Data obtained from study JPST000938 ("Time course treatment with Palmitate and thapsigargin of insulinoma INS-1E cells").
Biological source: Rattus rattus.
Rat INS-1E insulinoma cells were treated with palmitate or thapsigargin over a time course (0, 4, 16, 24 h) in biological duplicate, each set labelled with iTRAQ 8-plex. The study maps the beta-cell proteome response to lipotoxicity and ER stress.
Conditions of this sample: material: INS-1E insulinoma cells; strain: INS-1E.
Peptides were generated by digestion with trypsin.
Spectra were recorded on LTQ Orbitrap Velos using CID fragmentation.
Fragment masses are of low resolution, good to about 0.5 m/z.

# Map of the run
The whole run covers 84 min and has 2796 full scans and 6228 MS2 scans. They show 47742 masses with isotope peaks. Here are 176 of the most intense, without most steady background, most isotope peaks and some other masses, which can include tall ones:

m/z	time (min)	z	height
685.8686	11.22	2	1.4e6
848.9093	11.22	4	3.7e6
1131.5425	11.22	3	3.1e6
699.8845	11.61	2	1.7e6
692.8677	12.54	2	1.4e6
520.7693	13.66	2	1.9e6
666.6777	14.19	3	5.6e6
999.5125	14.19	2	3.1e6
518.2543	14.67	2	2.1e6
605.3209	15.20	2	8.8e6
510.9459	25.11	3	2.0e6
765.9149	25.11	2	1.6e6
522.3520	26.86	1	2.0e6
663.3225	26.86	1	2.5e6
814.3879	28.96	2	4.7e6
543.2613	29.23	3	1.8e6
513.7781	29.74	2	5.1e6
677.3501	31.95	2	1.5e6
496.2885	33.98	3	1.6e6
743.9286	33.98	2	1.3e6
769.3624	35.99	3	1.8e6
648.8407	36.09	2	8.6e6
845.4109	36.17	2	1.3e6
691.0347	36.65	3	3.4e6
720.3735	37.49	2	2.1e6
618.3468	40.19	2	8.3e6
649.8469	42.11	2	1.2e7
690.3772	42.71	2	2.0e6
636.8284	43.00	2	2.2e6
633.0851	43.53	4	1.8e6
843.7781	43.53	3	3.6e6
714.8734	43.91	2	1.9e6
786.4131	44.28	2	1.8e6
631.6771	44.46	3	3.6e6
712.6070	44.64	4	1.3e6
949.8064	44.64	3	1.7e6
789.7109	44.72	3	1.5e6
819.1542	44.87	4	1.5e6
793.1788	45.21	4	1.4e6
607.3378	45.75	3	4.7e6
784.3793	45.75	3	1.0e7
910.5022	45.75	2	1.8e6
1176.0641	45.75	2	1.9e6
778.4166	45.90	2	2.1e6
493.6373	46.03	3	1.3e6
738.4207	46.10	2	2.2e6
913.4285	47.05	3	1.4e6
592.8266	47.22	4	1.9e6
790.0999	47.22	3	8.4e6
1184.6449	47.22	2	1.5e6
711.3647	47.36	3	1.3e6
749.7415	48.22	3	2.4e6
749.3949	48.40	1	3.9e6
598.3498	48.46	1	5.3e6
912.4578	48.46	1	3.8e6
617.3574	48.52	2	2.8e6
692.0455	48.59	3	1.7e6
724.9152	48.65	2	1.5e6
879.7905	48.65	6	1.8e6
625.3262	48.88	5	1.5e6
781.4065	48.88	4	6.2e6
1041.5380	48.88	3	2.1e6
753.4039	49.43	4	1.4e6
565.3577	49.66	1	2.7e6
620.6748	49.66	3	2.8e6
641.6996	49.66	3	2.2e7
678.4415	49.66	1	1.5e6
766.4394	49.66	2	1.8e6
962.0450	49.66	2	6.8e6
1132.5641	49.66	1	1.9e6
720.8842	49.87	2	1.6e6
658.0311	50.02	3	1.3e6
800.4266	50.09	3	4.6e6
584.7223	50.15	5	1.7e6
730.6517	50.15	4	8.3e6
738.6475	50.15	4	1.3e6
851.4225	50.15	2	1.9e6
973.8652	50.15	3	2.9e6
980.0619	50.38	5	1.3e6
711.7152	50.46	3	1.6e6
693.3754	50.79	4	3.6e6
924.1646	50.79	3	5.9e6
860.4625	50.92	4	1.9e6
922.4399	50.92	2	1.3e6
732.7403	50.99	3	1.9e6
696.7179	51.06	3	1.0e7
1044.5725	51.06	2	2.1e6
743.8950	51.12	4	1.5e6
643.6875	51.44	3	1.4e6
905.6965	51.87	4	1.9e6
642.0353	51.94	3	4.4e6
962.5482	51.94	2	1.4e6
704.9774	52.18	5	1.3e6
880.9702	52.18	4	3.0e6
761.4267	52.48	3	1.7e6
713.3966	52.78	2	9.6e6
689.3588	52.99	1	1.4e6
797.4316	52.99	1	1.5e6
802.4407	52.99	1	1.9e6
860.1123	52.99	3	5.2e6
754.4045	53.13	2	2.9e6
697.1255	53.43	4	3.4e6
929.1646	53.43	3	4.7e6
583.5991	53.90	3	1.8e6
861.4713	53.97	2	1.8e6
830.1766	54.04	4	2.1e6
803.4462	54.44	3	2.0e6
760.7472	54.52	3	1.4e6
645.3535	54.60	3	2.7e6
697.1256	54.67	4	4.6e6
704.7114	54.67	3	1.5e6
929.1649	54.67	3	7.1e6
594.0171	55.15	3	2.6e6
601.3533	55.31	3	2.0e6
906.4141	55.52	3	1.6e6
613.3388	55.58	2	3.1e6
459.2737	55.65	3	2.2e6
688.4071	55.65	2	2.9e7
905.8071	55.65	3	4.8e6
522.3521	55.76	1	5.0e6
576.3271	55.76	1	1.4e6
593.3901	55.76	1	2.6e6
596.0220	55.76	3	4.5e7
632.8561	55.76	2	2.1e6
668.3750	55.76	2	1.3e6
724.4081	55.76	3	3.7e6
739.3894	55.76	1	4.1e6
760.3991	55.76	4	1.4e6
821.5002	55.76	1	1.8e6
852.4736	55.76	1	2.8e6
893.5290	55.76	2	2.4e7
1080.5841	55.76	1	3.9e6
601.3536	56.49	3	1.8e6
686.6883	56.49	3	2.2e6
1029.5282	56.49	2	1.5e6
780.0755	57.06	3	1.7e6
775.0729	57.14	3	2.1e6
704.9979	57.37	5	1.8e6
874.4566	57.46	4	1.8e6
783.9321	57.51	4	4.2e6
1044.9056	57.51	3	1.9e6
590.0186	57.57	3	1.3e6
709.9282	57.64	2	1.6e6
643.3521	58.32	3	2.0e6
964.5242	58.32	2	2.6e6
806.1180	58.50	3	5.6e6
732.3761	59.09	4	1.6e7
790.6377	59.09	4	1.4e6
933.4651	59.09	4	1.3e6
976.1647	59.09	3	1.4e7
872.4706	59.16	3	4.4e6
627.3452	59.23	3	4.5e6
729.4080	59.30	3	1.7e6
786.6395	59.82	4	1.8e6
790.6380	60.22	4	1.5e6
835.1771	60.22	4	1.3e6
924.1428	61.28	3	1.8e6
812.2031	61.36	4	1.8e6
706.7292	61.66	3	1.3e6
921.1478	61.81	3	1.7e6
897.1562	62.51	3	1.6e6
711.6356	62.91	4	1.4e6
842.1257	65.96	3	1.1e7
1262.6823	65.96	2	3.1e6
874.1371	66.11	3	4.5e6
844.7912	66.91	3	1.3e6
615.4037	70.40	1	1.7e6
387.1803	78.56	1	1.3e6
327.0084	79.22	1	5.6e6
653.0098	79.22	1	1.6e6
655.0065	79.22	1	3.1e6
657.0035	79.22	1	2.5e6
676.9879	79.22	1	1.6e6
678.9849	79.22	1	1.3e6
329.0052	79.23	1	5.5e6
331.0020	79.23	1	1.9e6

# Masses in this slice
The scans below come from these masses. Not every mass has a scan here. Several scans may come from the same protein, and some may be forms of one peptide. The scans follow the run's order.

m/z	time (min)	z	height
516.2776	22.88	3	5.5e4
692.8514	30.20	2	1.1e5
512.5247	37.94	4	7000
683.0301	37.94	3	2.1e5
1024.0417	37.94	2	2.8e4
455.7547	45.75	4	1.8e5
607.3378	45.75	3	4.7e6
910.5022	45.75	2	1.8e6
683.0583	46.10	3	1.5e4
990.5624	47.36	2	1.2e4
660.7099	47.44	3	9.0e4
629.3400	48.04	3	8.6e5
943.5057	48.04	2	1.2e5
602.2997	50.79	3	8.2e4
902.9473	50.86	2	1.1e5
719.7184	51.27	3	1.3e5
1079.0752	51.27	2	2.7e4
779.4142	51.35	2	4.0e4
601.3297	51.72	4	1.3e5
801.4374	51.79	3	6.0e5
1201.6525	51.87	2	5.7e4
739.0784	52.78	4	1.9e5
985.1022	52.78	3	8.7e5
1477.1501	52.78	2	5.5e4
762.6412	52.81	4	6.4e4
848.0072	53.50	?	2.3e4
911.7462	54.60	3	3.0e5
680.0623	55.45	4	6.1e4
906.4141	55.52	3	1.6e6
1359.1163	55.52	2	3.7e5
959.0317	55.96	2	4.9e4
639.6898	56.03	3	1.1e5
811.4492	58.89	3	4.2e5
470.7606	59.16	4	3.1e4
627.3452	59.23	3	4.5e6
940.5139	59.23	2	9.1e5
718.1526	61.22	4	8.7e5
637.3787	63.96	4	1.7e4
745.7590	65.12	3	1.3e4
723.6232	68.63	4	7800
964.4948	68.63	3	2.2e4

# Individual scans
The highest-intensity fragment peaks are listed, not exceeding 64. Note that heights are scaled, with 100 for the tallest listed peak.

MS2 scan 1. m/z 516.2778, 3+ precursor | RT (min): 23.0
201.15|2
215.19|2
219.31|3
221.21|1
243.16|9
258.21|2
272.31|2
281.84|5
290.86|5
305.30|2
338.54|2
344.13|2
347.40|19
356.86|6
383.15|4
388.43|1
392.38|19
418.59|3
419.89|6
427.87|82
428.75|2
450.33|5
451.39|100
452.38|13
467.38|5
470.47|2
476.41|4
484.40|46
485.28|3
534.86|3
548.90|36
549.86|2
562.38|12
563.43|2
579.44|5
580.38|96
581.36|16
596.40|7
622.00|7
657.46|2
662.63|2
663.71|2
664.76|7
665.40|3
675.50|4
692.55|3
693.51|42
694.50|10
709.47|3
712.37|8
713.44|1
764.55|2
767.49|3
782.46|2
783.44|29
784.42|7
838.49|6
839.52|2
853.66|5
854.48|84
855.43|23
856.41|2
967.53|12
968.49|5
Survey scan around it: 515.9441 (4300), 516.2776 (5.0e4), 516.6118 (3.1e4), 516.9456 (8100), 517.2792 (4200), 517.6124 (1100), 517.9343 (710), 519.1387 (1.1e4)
Assignments: 290.86 y2++, 347.40 y3++, 392.38 b4++, 427.87 b5++, 451.39 y1+, 452.38 y1+ iso1, 484.40 b6++, 548.90 b7++, 562.38 y2-H2O+, 563.43 y2-H2O+ iso1, 580.38 y2+, 581.36 y2+ iso1, 675.50 y3-H2O+, 693.51 y3+, 694.50 y3+ iso1, 712.37 b3+, 713.44 b3+ iso1, 764.55 y4+, 783.44 b4+, 784.42 b4+ iso1, 854.48 b5+, 855.43 b5+ iso1, 967.53 b6+, 968.49 b6+ iso1
Assignment: [+304.2054]-EDM[+31.9898]AALEK[+304.2054]
Match confidence: 0.50
Lower-ranked matches: none in contention
From: Tubulin alpha-1A chain (Tuba1a, P68370, Rattus norvegicus) (or a close relative), if the peptide is right

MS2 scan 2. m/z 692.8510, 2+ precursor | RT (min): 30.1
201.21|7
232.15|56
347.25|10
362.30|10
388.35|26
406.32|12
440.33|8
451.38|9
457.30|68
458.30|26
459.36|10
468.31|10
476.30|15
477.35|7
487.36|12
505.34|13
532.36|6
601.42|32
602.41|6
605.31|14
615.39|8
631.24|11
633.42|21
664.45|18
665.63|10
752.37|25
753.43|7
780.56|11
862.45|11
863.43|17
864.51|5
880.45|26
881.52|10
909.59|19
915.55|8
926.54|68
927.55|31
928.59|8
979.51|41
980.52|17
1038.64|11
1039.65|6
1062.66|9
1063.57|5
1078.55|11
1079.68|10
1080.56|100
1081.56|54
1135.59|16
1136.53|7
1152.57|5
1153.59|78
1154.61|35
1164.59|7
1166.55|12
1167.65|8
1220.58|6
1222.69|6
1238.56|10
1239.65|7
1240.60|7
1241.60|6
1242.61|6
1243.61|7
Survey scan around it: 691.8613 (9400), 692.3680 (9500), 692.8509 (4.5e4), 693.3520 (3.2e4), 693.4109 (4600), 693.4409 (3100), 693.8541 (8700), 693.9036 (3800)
Assignments: 232.15 y2+, 347.25 y3+, 406.32 b1+, 476.30 y4+, 487.36 b2-H2O+, 505.34 b2+, 605.31 y5+, 615.39 b3-H2O+, 633.42 b3+, 752.37 y6+, 753.43 y6+ iso1, 780.56 b4+, 862.45 y7-H2O+, 863.43 y7-NH3+, 864.51 y7-NH3+ iso1, 880.45 y7+, 881.52 y7+ iso1, 909.59 b5+, 979.51 y8+, 980.52 y8+ iso1, 1038.64 b6+, 1039.65 b6+ iso1, 1135.59 b7-H2O+, 1153.59 b7+, 1154.61 b7+ iso1
Assignment: [+304.2054]-TVQFEEN[+0.9840]GR
Match confidence: 0.99
Lower-ranked matches: none in contention
From: T-complex protein 1 subunit gamma (Cct3, Q6P502, Rattus norvegicus)

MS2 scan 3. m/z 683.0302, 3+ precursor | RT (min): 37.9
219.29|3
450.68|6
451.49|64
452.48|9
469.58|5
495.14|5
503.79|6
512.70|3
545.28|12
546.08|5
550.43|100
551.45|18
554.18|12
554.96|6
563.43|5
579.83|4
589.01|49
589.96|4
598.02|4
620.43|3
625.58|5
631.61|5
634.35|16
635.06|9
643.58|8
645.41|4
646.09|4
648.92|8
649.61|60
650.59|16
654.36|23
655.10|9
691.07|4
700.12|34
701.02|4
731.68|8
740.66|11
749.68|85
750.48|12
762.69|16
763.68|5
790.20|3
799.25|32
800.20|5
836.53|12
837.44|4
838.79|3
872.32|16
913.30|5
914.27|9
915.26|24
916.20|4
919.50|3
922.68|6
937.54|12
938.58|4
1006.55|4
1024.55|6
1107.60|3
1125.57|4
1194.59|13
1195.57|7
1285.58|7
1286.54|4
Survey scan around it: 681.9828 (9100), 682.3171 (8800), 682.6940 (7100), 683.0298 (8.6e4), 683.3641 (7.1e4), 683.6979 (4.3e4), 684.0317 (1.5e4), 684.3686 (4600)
Assignments: 451.49 y1+, 452.48 y1+ iso1, 469.58 b6++, 550.43 y2+, 551.45 y2+ iso1, 563.43 b8++, 620.43 b3+, 631.61 y3-H2O+, 634.35 b9-H2O++, 643.58 b9++, 649.61 y3+, 650.59 y3+ iso1, 691.07 b10-H2O++, 700.12 b10++, 740.66 b11-H2O++, 749.68 b11++, 762.69 y4+, 763.68 y4+ iso1, 790.20 b12-H2O++, 799.25 b12++, 836.53 b5+ or y12++, 922.68 y5+, 937.54 b6+, 938.58 b6+ iso1, 1006.55 b7-H2O+, 1024.55 b7+, 1107.60 b8-H2O+, 1125.57 b8+, 1285.58 b9+, 1286.54 b9+ iso1
Assignment: [+304.2054]-AEDSETSTC[+57.0215]IVVK[+304.2054]
Match confidence: 0.99
Lower-ranked matches: none in contention
From: Prolyl endopeptidase-like (Prepl, Q5HZA6, Rattus norvegicus)

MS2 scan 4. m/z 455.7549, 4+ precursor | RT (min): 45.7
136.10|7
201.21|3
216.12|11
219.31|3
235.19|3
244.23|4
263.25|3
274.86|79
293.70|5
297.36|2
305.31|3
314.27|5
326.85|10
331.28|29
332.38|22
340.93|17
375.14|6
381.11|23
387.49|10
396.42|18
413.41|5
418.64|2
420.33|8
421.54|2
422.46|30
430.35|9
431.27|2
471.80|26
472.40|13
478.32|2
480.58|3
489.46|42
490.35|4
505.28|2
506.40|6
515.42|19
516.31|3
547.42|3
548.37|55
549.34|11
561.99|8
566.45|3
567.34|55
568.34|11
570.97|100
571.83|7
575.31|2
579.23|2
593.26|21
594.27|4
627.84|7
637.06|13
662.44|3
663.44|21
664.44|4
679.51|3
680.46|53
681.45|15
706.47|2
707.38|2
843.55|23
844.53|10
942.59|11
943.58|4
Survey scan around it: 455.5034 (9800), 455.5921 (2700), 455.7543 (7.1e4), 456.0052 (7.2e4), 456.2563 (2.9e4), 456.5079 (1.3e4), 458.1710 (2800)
Assignments: 136.10 immonium Y, 274.86 y2++, 340.93 b3++, 396.42 y4++, 420.33 b1+, 422.46 b4++, 471.80 b5++, 489.46 y6++, 506.40 b6-H2O++, 515.42 b6++, 548.37 y2+, 561.99 y7-H2O++, 567.34 b2+, 568.34 b2+ iso1, 570.97 y7++, 637.06 b8++, 662.44 b3-H2O+, 663.44 y3+, 664.44 y3+ iso1, 680.46 b3+, 681.45 b3+ iso1, 843.55 b4+, 844.53 b4+ iso1, 942.59 b5+, 943.58 b5+ iso1
Assignment: [+304.2054]-DFIYVSQDPK[+304.2054]
Match confidence: 0.99
Lower-ranked matches: none in contention
From: Trifunctional enzyme subunit beta, mitochondrial (Hadhb, Q60587, Rattus norvegicus)

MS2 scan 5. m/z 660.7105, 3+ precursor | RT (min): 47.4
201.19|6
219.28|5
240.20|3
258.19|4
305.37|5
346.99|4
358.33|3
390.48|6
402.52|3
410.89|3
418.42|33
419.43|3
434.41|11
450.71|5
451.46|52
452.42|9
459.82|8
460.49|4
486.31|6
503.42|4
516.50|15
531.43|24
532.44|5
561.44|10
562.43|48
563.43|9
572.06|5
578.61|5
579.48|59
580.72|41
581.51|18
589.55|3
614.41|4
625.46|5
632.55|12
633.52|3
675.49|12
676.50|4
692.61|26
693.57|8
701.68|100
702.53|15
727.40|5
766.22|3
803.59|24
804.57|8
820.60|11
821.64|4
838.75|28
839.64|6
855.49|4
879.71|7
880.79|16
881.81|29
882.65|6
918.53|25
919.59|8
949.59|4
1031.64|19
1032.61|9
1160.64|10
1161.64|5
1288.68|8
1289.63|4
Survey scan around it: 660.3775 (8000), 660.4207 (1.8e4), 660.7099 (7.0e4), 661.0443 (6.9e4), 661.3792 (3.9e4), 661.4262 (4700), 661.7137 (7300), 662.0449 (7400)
Assignments: 346.99 y3++, 410.89 y4++, 434.41 b1+ or y1-NH3+, 451.46 y1+, 452.42 y1+ iso1, 459.82 b5++, 516.50 b6++, 561.44 y2-H2O+, 562.43 b2+, 563.43 b2+ iso1, 572.06 b7-H2O++, 579.48 y2+, 589.55 y7++, 675.49 b3+, 676.50 b3+ iso1, 692.61 y3+, 693.57 y3+ iso1, 701.68 b9++, 803.59 b4+, 804.57 b4+ iso1, 820.60 y4+, 821.64 y4+ iso1, 918.53 b5+, 919.59 b5+ iso1, 949.59 y5+, 1031.64 b6+, 1032.61 b6+ iso1, 1160.64 b7+, 1161.64 b7+ iso1, 1288.68 b8+, 1289.63 b8+ iso1
Assignment: [+304.2054]-EQLQDLEQLQK[+304.2054]
Match confidence: 0.99
Lower-ranked matches: none in contention
From: Nuclear mitotic apparatus protein 1 (Numa1, F1LW91, Rattus norvegicus)

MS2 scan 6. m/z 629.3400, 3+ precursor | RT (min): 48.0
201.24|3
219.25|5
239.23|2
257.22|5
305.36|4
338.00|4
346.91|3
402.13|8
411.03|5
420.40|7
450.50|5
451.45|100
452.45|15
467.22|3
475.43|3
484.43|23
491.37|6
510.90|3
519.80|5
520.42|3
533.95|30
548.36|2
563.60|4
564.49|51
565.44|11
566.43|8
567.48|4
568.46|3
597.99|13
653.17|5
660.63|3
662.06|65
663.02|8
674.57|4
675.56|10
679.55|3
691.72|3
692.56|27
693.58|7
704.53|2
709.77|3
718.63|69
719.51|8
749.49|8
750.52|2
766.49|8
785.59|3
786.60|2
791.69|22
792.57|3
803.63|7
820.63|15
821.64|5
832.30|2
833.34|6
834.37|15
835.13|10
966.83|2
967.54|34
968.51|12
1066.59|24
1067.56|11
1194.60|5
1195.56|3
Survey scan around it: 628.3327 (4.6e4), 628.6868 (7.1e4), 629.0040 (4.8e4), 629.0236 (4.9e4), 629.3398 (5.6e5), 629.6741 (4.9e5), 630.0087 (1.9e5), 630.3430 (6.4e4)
Assignments: 346.91 y3++, 420.40 b1+, 451.45 y1+, 452.45 y1+ iso1, 484.43 b5++, 491.37 b2+, 533.95 b6++, 564.49 y2+, 565.44 y2+ iso1, 597.99 b7++, 662.06 b8++, 674.57 y3-H2O+, 675.56 y3-NH3+, 692.56 y3+, 693.58 y3+ iso1, 718.63 b9++, 749.49 b4+, 750.52 b4+ iso1, 803.63 y4-NH3+, 820.63 y4+, 821.64 y4+ iso1, 967.54 b5+, 968.51 b5+ iso1, 1066.59 b6+, 1067.56 b6+ iso1, 1194.60 b7+, 1195.56 b7+ iso1
Assignment: [+304.2054]-DAEEW[+31.9898]VQQLK[+304.2054]
Match confidence: 0.90
Lower-ranked matches: none in contention
From: Src kinase-associated phosphoprotein 2 (Skap2, Q920G0, Rattus norvegicus)

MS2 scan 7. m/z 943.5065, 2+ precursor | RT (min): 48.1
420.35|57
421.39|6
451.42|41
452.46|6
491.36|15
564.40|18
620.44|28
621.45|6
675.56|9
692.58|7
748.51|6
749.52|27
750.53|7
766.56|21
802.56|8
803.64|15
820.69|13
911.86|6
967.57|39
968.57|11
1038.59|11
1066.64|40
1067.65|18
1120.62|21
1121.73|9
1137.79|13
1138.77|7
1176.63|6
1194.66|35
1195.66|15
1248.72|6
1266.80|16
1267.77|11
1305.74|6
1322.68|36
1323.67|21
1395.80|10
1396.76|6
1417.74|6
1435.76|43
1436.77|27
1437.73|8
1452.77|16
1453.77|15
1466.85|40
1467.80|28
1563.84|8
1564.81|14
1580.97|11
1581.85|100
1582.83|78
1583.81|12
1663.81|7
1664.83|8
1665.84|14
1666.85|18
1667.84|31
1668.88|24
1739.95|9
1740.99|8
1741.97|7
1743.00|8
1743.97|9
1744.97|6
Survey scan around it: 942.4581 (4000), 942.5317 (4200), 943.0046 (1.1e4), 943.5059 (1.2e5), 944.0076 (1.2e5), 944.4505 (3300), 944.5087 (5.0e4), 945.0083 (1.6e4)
The same neutral mass as scan 6, in a different charge state and at about the same time. The peaks in common include that scan's b4+, b5+, b6+, b7+, y1+, y2+, y3+ and y4+.
Assignments: 420.35 b1+, 421.39 b1+ iso1, 451.42 y1+, 452.46 y1+ iso1, 491.36 b2+, 564.40 y2+, 620.44 b3+, 621.45 b3+ iso1, 675.56 y3-NH3+, 692.58 y3+, 749.52 b4+, 750.53 b4+ iso1, 802.56 y4-H2O+, 803.64 y4-NH3+, 820.69 y4+, 967.57 b5+, 968.57 b5+ iso1, 1038.59 a6+, 1066.64 b6+, 1067.65 b6+ iso1, 1120.62 y6-NH3+, 1121.73 y6-NH3+ iso1, 1137.79 y6+, 1138.77 y6+ iso1, 1176.63 b7-H2O+, 1194.66 b7+, 1195.66 b7+ iso1, 1248.72 y7-H2O+, 1266.80 y7+, 1267.77 y7+ iso1, 1305.74 b8-NH3+, 1322.68 b8+, 1323.67 b8+ iso1, 1395.80 y8+, 1396.76 y8+ iso1, 1417.74 b9-H2O+, 1435.76 b9+, 1436.77 b9+ iso1, 1466.85 y9+, 1467.80 y9+ iso1
Assignment: [+304.2054]-DAEEW[+31.9898]VQQLK[+304.2054]
Match confidence: 0.90
Lower-ranked matches: none in contention
From: Src kinase-associated phosphoprotein 2 (Skap2, Q920G0, Rattus norvegicus)

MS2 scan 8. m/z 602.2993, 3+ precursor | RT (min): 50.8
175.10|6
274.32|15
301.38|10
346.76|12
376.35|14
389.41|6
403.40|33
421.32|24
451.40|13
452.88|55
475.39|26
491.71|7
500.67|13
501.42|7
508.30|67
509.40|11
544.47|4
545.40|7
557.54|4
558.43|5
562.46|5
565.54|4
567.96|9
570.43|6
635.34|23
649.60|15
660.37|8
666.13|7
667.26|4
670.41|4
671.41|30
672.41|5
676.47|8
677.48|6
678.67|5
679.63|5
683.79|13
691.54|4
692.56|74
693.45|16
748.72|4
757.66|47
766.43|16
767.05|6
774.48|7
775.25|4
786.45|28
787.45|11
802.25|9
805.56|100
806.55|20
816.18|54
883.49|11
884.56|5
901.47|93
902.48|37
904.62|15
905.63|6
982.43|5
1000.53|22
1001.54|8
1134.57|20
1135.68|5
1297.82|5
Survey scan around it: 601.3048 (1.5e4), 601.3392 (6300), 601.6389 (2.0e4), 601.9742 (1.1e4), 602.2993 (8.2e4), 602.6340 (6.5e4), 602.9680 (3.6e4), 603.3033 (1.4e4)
Assignments: 175.10 y1+, 274.32 y2+, 346.76 b4++, 376.35 b1+, 403.40 b5++ or y3-H2O+, 421.32 y3+, 451.40 y7++, 452.88 b6++, 475.39 b2+, 500.67 y8++, 508.30 y4+, 509.40 y4+ iso1, 557.54 y9++, 567.96 b8++, 635.34 b3+, 649.60 b9++, 666.13 y11++, 671.41 y5+, 672.41 y5+ iso1, 692.56 b4+, 693.45 b4+ iso1, 757.66 b11-H2O++, 766.43 b11++, 786.45 y6+, 787.45 y6+ iso1, 805.56 b5+, 806.55 b5+ iso1, 816.18 b12++, 883.49 y7-H2O+, 884.56 y7-H2O+ iso1, 901.47 y7+, 902.48 y7+ iso1, 904.62 b6+, 905.63 b6+ iso1, 1000.53 y8+, 1001.54 y8+ iso1, 1134.57 b8+, 1135.68 b8+ iso1, 1297.82 b9+
Assignment: [+304.2054]-AVC[+57.0215]GLVDDYSM[+15.9949]VR
Match confidence: 0.99
Lower-ranked matches: none in contention
From: GPN-loop GTPase 3 (Gpn3, G3V652, Rattus norvegicus)

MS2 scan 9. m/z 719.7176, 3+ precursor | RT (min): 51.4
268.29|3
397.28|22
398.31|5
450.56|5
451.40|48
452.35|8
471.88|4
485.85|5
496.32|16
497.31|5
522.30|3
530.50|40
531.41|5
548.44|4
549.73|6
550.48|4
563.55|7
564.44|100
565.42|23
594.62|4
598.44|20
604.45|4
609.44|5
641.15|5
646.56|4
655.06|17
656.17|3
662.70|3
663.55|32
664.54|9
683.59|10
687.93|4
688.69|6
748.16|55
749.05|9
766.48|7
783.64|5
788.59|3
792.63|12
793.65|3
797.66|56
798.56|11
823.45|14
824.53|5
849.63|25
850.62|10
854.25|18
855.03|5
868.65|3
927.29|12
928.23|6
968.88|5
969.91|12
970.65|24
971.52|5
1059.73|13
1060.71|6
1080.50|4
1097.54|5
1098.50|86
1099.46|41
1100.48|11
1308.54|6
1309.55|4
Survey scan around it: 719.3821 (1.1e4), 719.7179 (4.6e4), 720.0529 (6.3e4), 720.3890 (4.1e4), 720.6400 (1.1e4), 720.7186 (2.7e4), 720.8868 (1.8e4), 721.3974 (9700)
Assignments: 451.40 y1+, 452.35 y1+ iso1, 522.30 b2+, 530.50 y7++, 549.73 b7++, 564.44 y2+, 565.42 y2+ iso1, 594.62 y8++, 598.44 b8++, 609.44 a3+, 655.06 b9++, 663.55 y3+, 664.54 y3+ iso1, 683.59 b10++, 748.16 b11++, 766.48 b4+, 788.59 b12-H2O++, 792.63 y4+, 793.65 y4+ iso1, 797.66 b12++, 823.45 b5+, 824.53 b5+ iso1, 849.63 y5+, 850.62 y5+ iso1, 854.25 b13++, 1059.73 y7+, 1060.71 y7+ iso1, 1080.50 b7-H2O+, 1098.50 b7+, 1099.46 b7+ iso1
Assignment: [+304.2054]-GC[+57.0215]DEGFQPLGEVIK[+304.2054]
Match confidence: 0.99
Lower-ranked matches: none in contention
From: GRB10 interacting GYF protein 1 (Gigyf1, A0ABK0LD97, Rattus norvegicus)

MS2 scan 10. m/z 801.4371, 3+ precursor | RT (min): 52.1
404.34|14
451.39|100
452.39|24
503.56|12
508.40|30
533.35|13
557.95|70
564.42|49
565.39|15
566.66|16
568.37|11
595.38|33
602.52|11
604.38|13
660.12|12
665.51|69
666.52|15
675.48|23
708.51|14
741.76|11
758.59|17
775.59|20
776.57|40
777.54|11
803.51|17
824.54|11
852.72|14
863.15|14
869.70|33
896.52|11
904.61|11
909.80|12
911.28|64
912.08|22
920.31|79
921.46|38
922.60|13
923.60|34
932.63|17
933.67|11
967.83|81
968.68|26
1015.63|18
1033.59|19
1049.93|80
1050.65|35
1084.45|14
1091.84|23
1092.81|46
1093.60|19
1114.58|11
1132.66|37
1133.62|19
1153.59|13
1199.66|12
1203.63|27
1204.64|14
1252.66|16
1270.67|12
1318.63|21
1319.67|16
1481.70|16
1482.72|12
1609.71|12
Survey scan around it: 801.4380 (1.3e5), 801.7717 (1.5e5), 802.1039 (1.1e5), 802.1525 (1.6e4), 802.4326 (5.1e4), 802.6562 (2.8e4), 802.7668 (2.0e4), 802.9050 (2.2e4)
Assignments: 404.34 b1+, 451.39 y1+, 452.39 y1+ iso1, 533.35 b2+, 557.95 b8-H2O++, 564.42 y2+, 565.39 y2+ iso1, 602.52 b9++, 604.38 b3+, 660.12 b10++, 665.51 y3+, 666.52 y3+ iso1, 675.48 b4+, 803.51 b5+, 869.70 b13++, 920.31 b14++, 932.63 b6+, 933.67 b6+ iso1, 1015.63 b7-H2O+, 1033.59 b7+, 1114.58 b8-H2O+, 1132.66 b8+, 1133.62 b8+ iso1, 1199.66 y7+, 1203.63 b9+, 1204.64 b9+ iso1, 1252.66 y8-H2O+, 1270.67 y8+, 1318.63 b10+, 1319.67 b10+ iso1, 1481.70 b11+, 1482.72 b11+ iso1, 1609.71 b12+
Assignment: [+304.2054]-VEAAQETVADYQQTIK[+304.2054]
Match confidence: 0.99
Lower-ranked matches: none in contention
From: Dynactin subunit 1 (Dctn1, P28023, Rattus norvegicus)

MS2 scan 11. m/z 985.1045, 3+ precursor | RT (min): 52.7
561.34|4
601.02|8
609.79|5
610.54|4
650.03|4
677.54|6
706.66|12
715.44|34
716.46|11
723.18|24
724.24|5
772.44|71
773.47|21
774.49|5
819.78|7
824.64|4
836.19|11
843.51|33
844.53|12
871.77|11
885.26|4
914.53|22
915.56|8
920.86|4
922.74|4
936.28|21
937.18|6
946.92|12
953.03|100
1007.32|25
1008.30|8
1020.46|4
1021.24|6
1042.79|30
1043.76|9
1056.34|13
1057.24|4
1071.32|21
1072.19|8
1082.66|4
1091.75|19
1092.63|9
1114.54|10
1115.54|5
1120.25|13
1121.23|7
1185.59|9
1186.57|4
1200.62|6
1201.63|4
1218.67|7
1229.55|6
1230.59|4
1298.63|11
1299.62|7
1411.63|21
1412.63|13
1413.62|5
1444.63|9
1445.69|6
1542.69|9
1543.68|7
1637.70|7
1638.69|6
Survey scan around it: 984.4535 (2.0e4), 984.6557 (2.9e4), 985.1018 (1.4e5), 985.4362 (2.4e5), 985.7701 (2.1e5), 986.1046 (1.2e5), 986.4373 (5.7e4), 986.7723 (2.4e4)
Assignments: 561.34 y4+, 609.79 b7-H3PO4++, 677.54 b3-H3PO4+, 706.66 y14++, 715.44 y6+, 716.46 y6+ iso1, 723.18 b9-H3PO4++, 772.44 y7+, 773.47 y7+ iso1, 824.64 b4-H3PO4+, 836.19 b11-H3PO4++, 843.51 y8+, 844.53 y8+ iso1, 871.77 b12-H3PO4++, 885.26 b11++, 914.53 y9+, 915.56 y9+ iso1, 936.28 b13-H3PO4++ or y18++, 1007.32 b15-H3PO4++, 1020.46 b14++, 1042.79 b16-H3PO4++, 1056.34 b15++, 1071.32 b17-H3PO4++, 1091.75 b16++, 1114.54 y11+, 1115.54 y11+ iso1, 1120.25 b17++, 1185.59 y12+, 1186.57 y12+ iso1, 1218.67 b7-H3PO4+, 1229.55 b6+, 1230.59 b6+ iso1, 1298.63 b7-H2O+, 1411.63 y14+, 1412.63 y14+ iso1, 1542.69 b9+, 1543.68 b9+ iso1, 1637.70 y16+, 1638.69 y16+ iso1
Assignment: [+304.2054]-RFS[+79.9663]FC[+57.0215]FSPEPEAEAAAGPGPC[+57.0215]ER
Match confidence: 0.50
Lower-ranked matches: [+304.2054]-RFSFC[+57.0215]FS[+79.9663]PEPEAEAAAGPGPC[+57.0215]ER (prob. 0.35)
The site of the modification is ambiguous.
From: Sequestosome-1 (Sqstm1, O08623, Rattus norvegicus)

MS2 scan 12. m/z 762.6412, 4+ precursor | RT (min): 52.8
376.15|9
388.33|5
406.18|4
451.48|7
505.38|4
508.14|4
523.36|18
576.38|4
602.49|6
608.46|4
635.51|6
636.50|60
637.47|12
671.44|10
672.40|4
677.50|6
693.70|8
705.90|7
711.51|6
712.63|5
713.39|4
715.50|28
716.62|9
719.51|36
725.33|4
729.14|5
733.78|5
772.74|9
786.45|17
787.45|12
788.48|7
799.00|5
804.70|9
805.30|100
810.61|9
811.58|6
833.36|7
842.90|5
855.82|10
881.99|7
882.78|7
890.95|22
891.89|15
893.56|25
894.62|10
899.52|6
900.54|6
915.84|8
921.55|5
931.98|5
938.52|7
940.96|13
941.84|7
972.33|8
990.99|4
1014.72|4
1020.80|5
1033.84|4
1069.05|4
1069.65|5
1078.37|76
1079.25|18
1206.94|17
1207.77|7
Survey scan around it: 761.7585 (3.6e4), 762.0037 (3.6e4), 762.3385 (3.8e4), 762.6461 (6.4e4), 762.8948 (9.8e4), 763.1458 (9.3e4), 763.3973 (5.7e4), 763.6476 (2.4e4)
Assignments: 505.38 b2-H2O+, 523.36 b2+, 602.49 y5+, 608.46 a3+, 636.50 b3+, 637.47 b3+ iso1, 715.50 y6+, 716.62 y6+ iso1, 719.51 y16+++, 772.74 y17+++, 890.95 y13++, 893.56 b5+, 894.62 b5+ iso1, 972.33 y14++, 1078.37 y16++, 1206.94 y18++
Assignment: [+304.2054]-AM[+15.9949]LPC[+57.0215]PDYDTDTK[+304.2054]TVLDQALR
Match confidence: 0.90
Lower-ranked matches: none in contention
From: Activating signal cointegrator 1 complex subunit 3 (Ascc3, F1LPQ2, Rattus norvegicus)

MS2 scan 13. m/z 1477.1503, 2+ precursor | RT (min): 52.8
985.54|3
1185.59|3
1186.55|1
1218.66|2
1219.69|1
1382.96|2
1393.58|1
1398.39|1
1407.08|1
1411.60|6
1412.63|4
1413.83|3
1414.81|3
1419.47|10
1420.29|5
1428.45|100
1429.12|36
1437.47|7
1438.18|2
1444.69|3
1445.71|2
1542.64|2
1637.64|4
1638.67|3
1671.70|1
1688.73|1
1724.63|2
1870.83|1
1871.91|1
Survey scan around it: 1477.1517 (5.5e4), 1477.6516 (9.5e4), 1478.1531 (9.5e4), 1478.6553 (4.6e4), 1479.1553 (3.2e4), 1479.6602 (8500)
Assignments: 985.54 y10+, 1185.59 y12+, 1186.55 y12+ iso1, 1218.66 b7-H3PO4+, 1219.69 b7-H3PO4+ iso1, 1411.60 y14+, 1412.63 y14+ iso1, 1428.45 precursor-H3PO4++, 1444.69 b9-H3PO4+, 1445.71 b9-H3PO4+ iso1, 1637.64 y16+, 1638.67 y16+ iso1, 1870.83 b13-H3PO4+
Assignment: [+304.2054]-RFS[+79.9663]FC[+57.0215]FSPEPEAEAAAGPGPC[+57.0215]ER
Match confidence: 0.70
Lower-ranked matches: [+304.2054]-RFSFC[+57.0215]FS[+79.9663]PEPEAEAAAGPGPC[+57.0215]ER (prob. 0.15)
The site of the modification is ambiguous.
From: Sequestosome-1 (Sqstm1, O08623, Rattus norvegicus)

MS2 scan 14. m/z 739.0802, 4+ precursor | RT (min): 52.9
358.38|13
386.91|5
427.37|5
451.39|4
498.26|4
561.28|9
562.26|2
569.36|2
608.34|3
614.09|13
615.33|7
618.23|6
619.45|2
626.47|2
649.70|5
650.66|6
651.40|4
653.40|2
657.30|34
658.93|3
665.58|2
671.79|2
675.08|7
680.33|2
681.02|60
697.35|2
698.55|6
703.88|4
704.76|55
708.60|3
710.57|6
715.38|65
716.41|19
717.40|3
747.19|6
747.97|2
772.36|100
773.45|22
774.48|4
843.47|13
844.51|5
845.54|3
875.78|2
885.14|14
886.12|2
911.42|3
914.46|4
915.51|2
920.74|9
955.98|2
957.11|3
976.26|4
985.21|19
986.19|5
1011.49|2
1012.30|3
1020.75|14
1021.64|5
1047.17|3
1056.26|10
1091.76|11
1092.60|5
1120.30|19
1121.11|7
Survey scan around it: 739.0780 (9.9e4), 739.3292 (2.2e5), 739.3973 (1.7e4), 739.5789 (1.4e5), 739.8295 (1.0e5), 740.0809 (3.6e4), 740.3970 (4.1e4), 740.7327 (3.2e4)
Assignments: 358.38 y6++, 561.28 y4+, 562.26 y4+ iso1, 608.34 b2+, 618.23 y5+, 657.30 y13++ or b13+++, 715.38 y6+, 716.41 y6+ iso1, 772.36 y7+, 773.45 y7+ iso1, 843.47 y8+, 844.51 y8+ iso1, 885.14 b11++, 914.46 y9+, 915.51 y9+ iso1, 920.74 b12++, 985.21 b13++, 1020.75 b14++, 1056.26 b15++ or y19++, 1091.76 b16++, 1120.30 b17++
Assignment: [+304.2054]-RFSFC[+57.0215]FS[+79.9663]PEPEAEAAAGPGPC[+57.0215]ER
Match confidence: 0.65
Lower-ranked matches: [+304.2054]-RFS[+79.9663]FC[+57.0215]FSPEPEAEAAAGPGPC[+57.0215]ER (prob. 0.25)
The site of the modification is ambiguous.
From: Sequestosome-1 (Sqstm1, O08623, Rattus norvegicus)

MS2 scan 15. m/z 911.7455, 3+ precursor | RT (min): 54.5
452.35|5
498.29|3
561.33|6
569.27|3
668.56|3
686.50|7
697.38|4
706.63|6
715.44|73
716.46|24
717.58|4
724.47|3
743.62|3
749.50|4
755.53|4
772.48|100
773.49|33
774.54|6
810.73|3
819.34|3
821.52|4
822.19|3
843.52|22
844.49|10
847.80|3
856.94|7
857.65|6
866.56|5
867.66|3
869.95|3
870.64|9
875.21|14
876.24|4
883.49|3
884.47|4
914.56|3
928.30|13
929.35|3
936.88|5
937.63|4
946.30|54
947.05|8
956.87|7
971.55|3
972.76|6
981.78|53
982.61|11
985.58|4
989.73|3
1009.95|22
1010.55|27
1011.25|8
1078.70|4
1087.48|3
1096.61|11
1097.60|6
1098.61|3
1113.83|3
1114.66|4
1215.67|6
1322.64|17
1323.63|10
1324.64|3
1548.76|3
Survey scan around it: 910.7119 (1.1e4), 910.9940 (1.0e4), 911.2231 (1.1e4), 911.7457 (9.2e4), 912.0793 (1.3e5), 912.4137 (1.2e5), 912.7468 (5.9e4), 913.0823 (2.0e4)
Assignments: 452.35 b1+, 561.33 y4+, 668.56 b3-H2O+, 686.50 b3+, 706.63 y14++, 715.44 y6+, 716.46 y6+ iso1, 772.48 y7+, 773.49 y7+ iso1, 843.52 y8+, 844.49 y8+ iso1, 875.21 b12++, 914.56 y9+, 946.30 b14++, 981.78 b15++, 985.58 y10+, 1009.95 b16++, 1096.61 y11-H2O+, 1114.66 y11+, 1215.67 b20++, 1322.64 b8+, 1323.63 b8+ iso1, 1548.76 b10+
Assignment: [+304.2054]-FSFC[+57.0215]FSP[+15.9949]EPEAEAAAGPGPC[+57.0215]ER
Match confidence: 0.35
Lower-ranked matches: none in contention
From: Sequestosome-1 (Sqstm1, O08623, Rattus norvegicus), if the peptide is right

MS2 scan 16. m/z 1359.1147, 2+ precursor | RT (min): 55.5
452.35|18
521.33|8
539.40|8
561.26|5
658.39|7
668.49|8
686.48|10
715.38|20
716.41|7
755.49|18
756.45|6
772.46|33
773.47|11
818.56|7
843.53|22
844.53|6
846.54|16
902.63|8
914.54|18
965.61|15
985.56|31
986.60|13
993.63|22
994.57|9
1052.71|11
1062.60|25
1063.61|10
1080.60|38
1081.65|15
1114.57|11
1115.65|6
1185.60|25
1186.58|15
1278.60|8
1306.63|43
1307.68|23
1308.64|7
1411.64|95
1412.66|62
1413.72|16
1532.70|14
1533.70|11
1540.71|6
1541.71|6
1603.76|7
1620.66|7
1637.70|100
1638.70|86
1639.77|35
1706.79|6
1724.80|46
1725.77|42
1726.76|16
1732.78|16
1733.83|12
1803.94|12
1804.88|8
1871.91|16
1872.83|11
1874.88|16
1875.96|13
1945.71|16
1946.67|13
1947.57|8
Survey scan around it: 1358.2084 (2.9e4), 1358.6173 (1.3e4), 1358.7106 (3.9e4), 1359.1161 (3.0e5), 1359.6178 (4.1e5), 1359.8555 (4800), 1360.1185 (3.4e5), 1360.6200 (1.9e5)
Assignments: 452.35 b1+, 521.33 b2-H2O+, 539.40 b2+, 561.26 y4+, 658.39 a3+, 668.49 b3-H2O+, 686.48 b3+, 715.38 y6+, 716.41 y6+ iso1, 755.49 y7-NH3+, 756.45 y7-NH3+ iso1, 772.46 y7+, 773.47 y7+ iso1, 818.56 a4+, 843.53 y8+, 844.53 y8+ iso1, 846.54 b4+, 914.54 y9+, 965.61 a5+, 985.56 y10+, 986.60 y10+ iso1, 993.63 b5+, 994.57 b5+ iso1, 1052.71 a6+, 1062.60 b6-H2O+, 1063.61 b6-H2O+ iso1, 1080.60 b6+, 1081.65 b6+ iso1, 1114.57 y11+, 1115.65 y11+ iso1, 1185.60 y12+, 1186.58 y12+ iso1, 1278.60 a8+, 1306.63 b8+, 1307.68 b8+ iso1, 1411.64 y14+, 1412.66 y14+ iso1, 1532.70 b10+, 1533.70 b10+ iso1, 1540.71 y15+, 1541.71 y15+ iso1, 1603.76 b11+, 1620.66 y16-NH3+, 1637.70 y16+, 1638.70 y16+ iso1, 1706.79 y17-H2O+, 1724.80 y17+, 1725.77 y17+ iso1, 1732.78 b12+, 1733.83 b12+ iso1, 1803.94 b13+, 1804.88 b13+ iso1, 1871.91 y18+, 1872.83 y18+ iso1, 1874.88 b14+, 1875.96 b14+ iso1, 1945.71 b15+, 1946.67 b15+ iso1
Assignment: [+304.2054]-FSFC[+57.0215]FSPEPEAEAAAGPGPC[+57.0215]ER
Match confidence: 0.99
Lower-ranked matches: none in contention
From: Sequestosome-1 (Sqstm1, O08623, Rattus norvegicus)

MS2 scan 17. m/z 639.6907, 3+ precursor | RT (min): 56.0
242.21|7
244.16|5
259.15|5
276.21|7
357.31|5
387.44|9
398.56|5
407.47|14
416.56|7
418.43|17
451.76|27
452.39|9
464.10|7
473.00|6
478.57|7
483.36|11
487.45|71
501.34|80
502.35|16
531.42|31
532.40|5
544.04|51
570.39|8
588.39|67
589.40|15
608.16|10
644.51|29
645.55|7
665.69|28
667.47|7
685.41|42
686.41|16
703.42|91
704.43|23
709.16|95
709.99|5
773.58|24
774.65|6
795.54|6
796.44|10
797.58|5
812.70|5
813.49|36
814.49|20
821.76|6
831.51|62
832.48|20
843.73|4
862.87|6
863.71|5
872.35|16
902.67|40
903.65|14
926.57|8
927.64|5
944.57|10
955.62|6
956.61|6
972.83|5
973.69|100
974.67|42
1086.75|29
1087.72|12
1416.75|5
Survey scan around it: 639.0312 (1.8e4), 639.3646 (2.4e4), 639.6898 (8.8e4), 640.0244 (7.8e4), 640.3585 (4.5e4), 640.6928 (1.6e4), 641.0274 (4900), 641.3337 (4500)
Assignments: 259.15 y2-NH3+, 276.21 y2+, 387.44 b4++, 407.47 y7-H2O++, 416.56 y7++, 418.43 b1+, 473.00 y8++, 483.36 y4-H2O+, 487.45 b6++, 501.34 y4+, 502.35 y4+ iso1, 531.42 b2+, 532.40 b2+ iso1, 544.04 b7++, 570.39 y5-H2O+, 588.39 y5+, 589.40 y5+ iso1, 608.16 b8++, 644.51 b3+, 645.55 b3+ iso1, 665.69 b9++, 703.42 y6+, 704.43 y6+ iso1, 709.16 b10++, 773.58 b4+, 774.65 b4+ iso1, 812.70 b12-H2O++, 821.76 b12++, 831.51 y7+, 832.48 y7+ iso1, 872.35 b13++, 902.67 b5+, 903.65 b5+ iso1, 926.57 y8-H2O+, 927.64 y8-H2O+ iso1, 944.57 y8+, 955.62 b6-H2O+, 973.69 b6+, 974.67 b6+ iso1, 1086.75 b7+, 1087.72 b7+ iso1, 1416.75 b10+
Assignment: [+304.2054]-LLLEEALQDSPQTR
Match confidence: 0.99
Lower-ranked matches: none in contention
From: DCC-interacting protein 13-beta (Appl2, B4F779, Rattus norvegicus)

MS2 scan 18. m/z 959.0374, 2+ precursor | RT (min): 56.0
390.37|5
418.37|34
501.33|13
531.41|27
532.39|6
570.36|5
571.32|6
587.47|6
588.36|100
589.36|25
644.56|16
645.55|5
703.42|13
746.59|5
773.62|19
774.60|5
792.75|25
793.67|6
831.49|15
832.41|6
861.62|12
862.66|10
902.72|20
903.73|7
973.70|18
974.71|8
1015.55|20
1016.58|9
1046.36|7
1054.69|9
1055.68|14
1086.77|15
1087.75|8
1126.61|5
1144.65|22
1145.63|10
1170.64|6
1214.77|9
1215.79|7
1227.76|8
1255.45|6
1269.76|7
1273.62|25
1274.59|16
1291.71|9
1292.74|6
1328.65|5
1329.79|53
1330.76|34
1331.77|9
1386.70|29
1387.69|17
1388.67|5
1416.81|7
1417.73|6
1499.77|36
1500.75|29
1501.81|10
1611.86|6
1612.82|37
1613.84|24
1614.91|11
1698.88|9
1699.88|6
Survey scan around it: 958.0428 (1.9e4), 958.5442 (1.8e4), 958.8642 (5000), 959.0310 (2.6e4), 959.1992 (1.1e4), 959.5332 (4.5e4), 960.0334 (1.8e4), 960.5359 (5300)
The same neutral mass as scan 17, at another charge and at about the same time. Recurring here: scan 17's b5+, b6+, b7+, b10+, y4+, y5+, y6+ and y7+.
Assignments: 390.37 a1+, 418.37 b1+, 501.33 y4+, 531.41 b2+, 532.39 b2+ iso1, 570.36 y5-H2O+, 571.32 y5-NH3+, 588.36 y5+, 589.36 y5+ iso1, 644.56 b3+, 645.55 b3+ iso1, 703.42 y6+, 773.62 b4+, 774.60 b4+ iso1, 831.49 y7+, 832.41 y7+ iso1, 902.72 b5+, 903.73 b5+ iso1, 973.70 b6+, 974.71 b6+ iso1, 1015.55 y9+, 1016.58 y9+ iso1, 1086.77 b7+, 1087.75 b7+ iso1, 1126.61 y10-H2O+, 1144.65 y10+, 1145.63 y10+ iso1, 1214.77 b8+, 1215.79 b8+ iso1, 1273.62 y11+, 1274.59 y11+ iso1, 1329.79 b9+, 1330.76 b9+ iso1, 1386.70 y12+, 1387.69 y12+ iso1, 1416.81 b10+, 1417.73 b10+ iso1, 1499.77 y13+, 1500.75 y13+ iso1
Assignment: [+304.2054]-LLLEEALQDSPQTR
Match confidence: 0.90
Lower-ranked matches: none in contention
From: DCC-interacting protein 13-beta (Appl2, B4F779, Rattus norvegicus)

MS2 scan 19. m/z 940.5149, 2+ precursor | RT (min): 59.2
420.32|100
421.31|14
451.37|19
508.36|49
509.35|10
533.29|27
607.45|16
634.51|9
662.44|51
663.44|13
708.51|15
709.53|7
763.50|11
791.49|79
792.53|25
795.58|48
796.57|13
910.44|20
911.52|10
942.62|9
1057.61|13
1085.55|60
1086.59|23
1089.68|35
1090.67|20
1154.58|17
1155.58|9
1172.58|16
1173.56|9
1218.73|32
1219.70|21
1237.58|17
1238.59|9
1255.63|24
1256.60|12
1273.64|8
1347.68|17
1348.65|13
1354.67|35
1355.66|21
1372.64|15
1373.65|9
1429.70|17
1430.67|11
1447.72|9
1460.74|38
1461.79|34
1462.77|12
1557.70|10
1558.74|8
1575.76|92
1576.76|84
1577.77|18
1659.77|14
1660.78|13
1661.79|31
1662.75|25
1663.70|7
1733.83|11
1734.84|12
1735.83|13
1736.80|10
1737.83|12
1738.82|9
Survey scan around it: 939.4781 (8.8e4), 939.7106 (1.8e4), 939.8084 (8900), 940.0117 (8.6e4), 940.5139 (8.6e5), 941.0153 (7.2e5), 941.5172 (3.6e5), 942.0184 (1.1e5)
Assignments: 420.32 b1+, 421.31 b1+ iso1, 451.37 y1+, 508.36 y2+, 509.35 y2+ iso1, 533.29 b2+, 607.45 y3+, 634.51 a3+, 662.44 b3+, 663.44 b3+ iso1, 708.51 y4+, 709.53 y4+ iso1, 763.50 a4+, 791.49 b4+, 792.53 b4+ iso1, 795.58 y5+, 796.57 y5+ iso1, 942.62 y6+, 1057.61 a6+, 1085.55 b6+, 1086.59 b6+ iso1, 1089.68 y7+, 1090.67 y7+ iso1, 1154.58 b7-H2O+, 1155.58 b7-H2O+ iso1, 1172.58 b7+, 1173.56 b7+ iso1, 1218.73 y8+, 1219.70 y8+ iso1, 1255.63 b8-H2O+, 1256.60 b8-H2O+ iso1, 1273.64 b8+, 1347.68 y9+, 1348.65 y9+ iso1, 1354.67 b9-H2O+, 1355.66 b9-H2O+ iso1, 1372.64 b9+, 1373.65 b9+ iso1, 1429.70 b10+, 1430.67 b10+ iso1, 1460.74 y10+, 1461.79 y10+ iso1
Assignment: [+304.2054]-DLEEFFSTVGK[+304.2054]
Match confidence: 0.99
Lower-ranked matches: none in contention
From: RNA-binding protein 39 (Rbm39, Q5BJP4, Rattus norvegicus)

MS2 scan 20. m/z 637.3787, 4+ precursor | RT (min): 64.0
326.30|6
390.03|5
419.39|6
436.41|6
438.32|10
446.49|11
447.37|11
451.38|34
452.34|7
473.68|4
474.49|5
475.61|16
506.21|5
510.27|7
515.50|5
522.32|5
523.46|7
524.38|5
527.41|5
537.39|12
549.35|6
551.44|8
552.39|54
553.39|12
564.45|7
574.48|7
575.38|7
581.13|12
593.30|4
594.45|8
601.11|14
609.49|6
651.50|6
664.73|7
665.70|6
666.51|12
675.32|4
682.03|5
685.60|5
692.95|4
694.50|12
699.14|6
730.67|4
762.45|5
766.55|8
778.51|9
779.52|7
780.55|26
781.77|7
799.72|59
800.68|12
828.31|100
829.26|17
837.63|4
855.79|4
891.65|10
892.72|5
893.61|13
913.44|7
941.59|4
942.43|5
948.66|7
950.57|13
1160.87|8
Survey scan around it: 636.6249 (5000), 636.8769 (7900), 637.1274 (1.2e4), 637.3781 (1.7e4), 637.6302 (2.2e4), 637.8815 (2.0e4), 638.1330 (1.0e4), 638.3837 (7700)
Assignments: 446.49 y5++, 451.38 y1+, 452.34 y1+ iso1, 552.39 y2+, 553.39 y2+ iso1, 581.13 y8++, 609.49 y9++, 778.51 y4+, 799.72 b10++, 828.31 b11++, 891.65 y5+, 892.72 y5+ iso1, 948.66 y6+, 1160.87 y8+
Assignment: [+304.2054]-GDTGVK[+304.2054]YGLVGLEPTK[+304.2054]
Match confidence: 0.98
Lower-ranked matches: none in contention
From: SPRY domain-containing protein 4 (Spryd4, Q4FZT8, Rattus norvegicus)

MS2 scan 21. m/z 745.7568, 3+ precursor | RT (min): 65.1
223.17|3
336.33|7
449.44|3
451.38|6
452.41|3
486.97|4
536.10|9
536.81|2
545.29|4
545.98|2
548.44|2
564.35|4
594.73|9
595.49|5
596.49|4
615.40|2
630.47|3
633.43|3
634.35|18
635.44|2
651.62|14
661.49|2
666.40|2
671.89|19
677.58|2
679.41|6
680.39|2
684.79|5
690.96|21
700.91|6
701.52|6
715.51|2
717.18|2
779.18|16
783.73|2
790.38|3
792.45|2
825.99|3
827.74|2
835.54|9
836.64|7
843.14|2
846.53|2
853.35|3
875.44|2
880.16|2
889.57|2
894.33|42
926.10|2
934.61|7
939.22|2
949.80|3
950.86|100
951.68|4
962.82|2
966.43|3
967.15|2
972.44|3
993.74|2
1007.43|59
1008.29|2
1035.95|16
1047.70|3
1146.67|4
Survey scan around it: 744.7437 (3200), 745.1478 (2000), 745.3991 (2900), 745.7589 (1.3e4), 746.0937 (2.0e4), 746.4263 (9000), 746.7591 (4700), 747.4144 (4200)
Assignments: 223.17 y2+, 336.33 y3+, 449.44 y4+, 564.35 y5+, 594.73 b10++, 651.62 b11++, 661.49 y6-H2O+, 679.41 y6+, 680.39 y6+ iso1, 715.51 b5-H2O+, 779.18 b13++, 835.54 y7+, 889.57 b7+, 894.33 b15++, 934.61 y8+, 950.86 b16++, 1007.43 b17++, 1035.95 b18++, 1047.70 y9+, 1146.67 y10+
Assignment: [+304.2054]-NVGSAGVTVVIVRDDLLGF
Match confidence: 0.99
Lower-ranked matches: none in contention
From: Phosphoserine aminotransferase (Psat1, A0A0G2KAC0, Rattus norvegicus)

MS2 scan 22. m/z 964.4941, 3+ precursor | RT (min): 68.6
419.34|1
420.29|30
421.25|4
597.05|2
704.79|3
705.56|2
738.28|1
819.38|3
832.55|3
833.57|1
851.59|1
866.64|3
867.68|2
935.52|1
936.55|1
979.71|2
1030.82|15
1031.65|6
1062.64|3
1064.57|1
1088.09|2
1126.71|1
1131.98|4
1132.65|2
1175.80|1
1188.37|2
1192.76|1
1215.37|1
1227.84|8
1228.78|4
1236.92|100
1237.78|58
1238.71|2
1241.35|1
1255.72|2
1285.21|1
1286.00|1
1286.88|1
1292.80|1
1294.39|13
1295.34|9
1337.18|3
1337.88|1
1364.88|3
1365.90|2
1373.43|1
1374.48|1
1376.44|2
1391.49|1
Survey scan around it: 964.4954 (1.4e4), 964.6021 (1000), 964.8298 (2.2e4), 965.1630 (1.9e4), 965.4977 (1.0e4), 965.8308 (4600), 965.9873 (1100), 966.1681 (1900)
Assignments: 420.29 b1+, 421.25 b1+ iso1, 597.05 y11++, 832.55 b5+, 833.57 b5+ iso1, 866.64 y8+, 867.68 y8+ iso1, 1030.82 y18++, 1062.64 y10-NH3+, 1131.98 y20++, 1188.37 y21++, 1192.76 y11+, 1236.92 y22++
Assignment: [+304.2054]-DPLSDFFEVESELGRGATSIVYR
Match confidence: 0.99
Lower-ranked matches: none in contention
From: Calcium/calmodulin-dependent protein kinase type IV (Camk4, P13234, Rattus norvegicus)

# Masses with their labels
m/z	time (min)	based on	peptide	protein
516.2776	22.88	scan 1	[+304.2054]-EDM[+31.9898]AALEK[+304.2054] (only a guess)	Tuba1a (or a close relative), if the peptide is right
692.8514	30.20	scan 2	[+304.2054]-TVQFEEN[+0.9840]GR	Cct3
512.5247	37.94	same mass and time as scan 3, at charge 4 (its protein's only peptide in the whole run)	[+304.2054]-AEDSETSTC[+57.0215]IVVK[+304.2054]	Prepl (rests on one peptide)
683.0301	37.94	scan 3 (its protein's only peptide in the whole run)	[+304.2054]-AEDSETSTC[+57.0215]IVVK[+304.2054]	Prepl (rests on one peptide)
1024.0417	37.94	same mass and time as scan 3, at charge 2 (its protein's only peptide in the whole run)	[+304.2054]-AEDSETSTC[+57.0215]IVVK[+304.2054]	Prepl (rests on one peptide)
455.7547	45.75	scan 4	[+304.2054]-DFIYVSQDPK[+304.2054]	Hadhb
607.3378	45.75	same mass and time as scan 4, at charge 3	[+304.2054]-DFIYVSQDPK[+304.2054]	Hadhb
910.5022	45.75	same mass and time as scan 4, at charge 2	[+304.2054]-DFIYVSQDPK[+304.2054]	Hadhb
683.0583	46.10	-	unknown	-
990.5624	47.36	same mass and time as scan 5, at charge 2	[+304.2054]-EQLQDLEQLQK[+304.2054]	Numa1
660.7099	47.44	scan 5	[+304.2054]-EQLQDLEQLQK[+304.2054]	Numa1
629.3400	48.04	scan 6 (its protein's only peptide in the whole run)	[+304.2054]-DAEEW[+31.9898]VQQLK[+304.2054]	Skap2 (rests on one peptide)
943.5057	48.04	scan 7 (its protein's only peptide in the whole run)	[+304.2054]-DAEEW[+31.9898]VQQLK[+304.2054]	Skap2 (rests on one peptide)
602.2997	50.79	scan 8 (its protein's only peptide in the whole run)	[+304.2054]-AVC[+57.0215]GLVDDYSM[+15.9949]VR	Gpn3 (rests on one peptide)
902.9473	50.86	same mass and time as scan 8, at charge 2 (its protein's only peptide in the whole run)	[+304.2054]-AVC[+57.0215]GLVDDYSM[+15.9949]VR	Gpn3 (rests on one peptide)
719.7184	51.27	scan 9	[+304.2054]-GC[+57.0215]DEGFQPLGEVIK[+304.2054]	Gigyf1
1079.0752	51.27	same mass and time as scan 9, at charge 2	[+304.2054]-GC[+57.0215]DEGFQPLGEVIK[+304.2054]	Gigyf1
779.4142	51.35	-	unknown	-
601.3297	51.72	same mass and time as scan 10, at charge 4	[+304.2054]-VEAAQETVADYQQTIK[+304.2054]	Dctn1
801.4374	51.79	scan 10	[+304.2054]-VEAAQETVADYQQTIK[+304.2054]	Dctn1
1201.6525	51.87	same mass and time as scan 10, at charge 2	[+304.2054]-VEAAQETVADYQQTIK[+304.2054]	Dctn1
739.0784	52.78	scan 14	[+304.2054]-RFSFC[+57.0215]FS[+79.9663]PEPEAEAAAGPGPC[+57.0215]ER (site uncertain)	Sqstm1
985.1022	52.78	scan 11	[+304.2054]-RFS[+79.9663]FC[+57.0215]FSPEPEAEAAAGPGPC[+57.0215]ER (site uncertain)	Sqstm1
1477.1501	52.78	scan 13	[+304.2054]-RFS[+79.9663]FC[+57.0215]FSPEPEAEAAAGPGPC[+57.0215]ER (site uncertain)	Sqstm1
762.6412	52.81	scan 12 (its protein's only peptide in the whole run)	[+304.2054]-AM[+15.9949]LPC[+57.0215]PDYDTDTK[+304.2054]TVLDQALR	Ascc3 (rests on one peptide)
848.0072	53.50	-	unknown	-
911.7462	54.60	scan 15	[+304.2054]-FSFC[+57.0215]FSP[+15.9949]EPEAEAAAGPGPC[+57.0215]ER (only a guess)	Sqstm1, if the peptide is right
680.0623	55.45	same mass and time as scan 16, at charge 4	[+304.2054]-FSFC[+57.0215]FSPEPEAEAAAGPGPC[+57.0215]ER	Sqstm1
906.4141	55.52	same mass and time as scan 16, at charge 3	[+304.2054]-FSFC[+57.0215]FSPEPEAEAAAGPGPC[+57.0215]ER	Sqstm1
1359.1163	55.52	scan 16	[+304.2054]-FSFC[+57.0215]FSPEPEAEAAAGPGPC[+57.0215]ER	Sqstm1
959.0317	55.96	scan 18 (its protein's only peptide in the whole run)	[+304.2054]-LLLEEALQDSPQTR	Appl2 (rests on one peptide)
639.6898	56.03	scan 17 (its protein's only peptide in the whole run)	[+304.2054]-LLLEEALQDSPQTR	Appl2 (rests on one peptide)
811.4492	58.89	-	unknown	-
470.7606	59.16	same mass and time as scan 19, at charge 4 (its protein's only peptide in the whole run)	[+304.2054]-DLEEFFSTVGK[+304.2054]	Rbm39 (rests on one peptide)
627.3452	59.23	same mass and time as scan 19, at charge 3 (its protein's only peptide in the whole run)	[+304.2054]-DLEEFFSTVGK[+304.2054]	Rbm39 (rests on one peptide)
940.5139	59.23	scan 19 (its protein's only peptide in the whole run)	[+304.2054]-DLEEFFSTVGK[+304.2054]	Rbm39 (rests on one peptide)
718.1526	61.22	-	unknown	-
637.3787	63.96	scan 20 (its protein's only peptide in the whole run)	[+304.2054]-GDTGVK[+304.2054]YGLVGLEPTK[+304.2054]	Spryd4 (rests on one peptide)
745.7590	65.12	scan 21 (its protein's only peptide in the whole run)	[+304.2054]-NVGSAGVTVVIVRDDLLGF	Psat1 (rests on one peptide)
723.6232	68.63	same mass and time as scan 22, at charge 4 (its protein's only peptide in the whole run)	[+304.2054]-DPLSDFFEVESELGRGATSIVYR	Camk4 (rests on one peptide)
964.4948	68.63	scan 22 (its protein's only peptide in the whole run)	[+304.2054]-DPLSDFFEVESELGRGATSIVYR	Camk4 (rests on one peptide)

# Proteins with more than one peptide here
- Scans 11, 13, 14 and 16: 2 peptides of Sequestosome-1 (Sqstm1, O08623, Rattus norvegicus). These scans cover residues 22-44 of its 439 residues. Scan 15 may belong here too.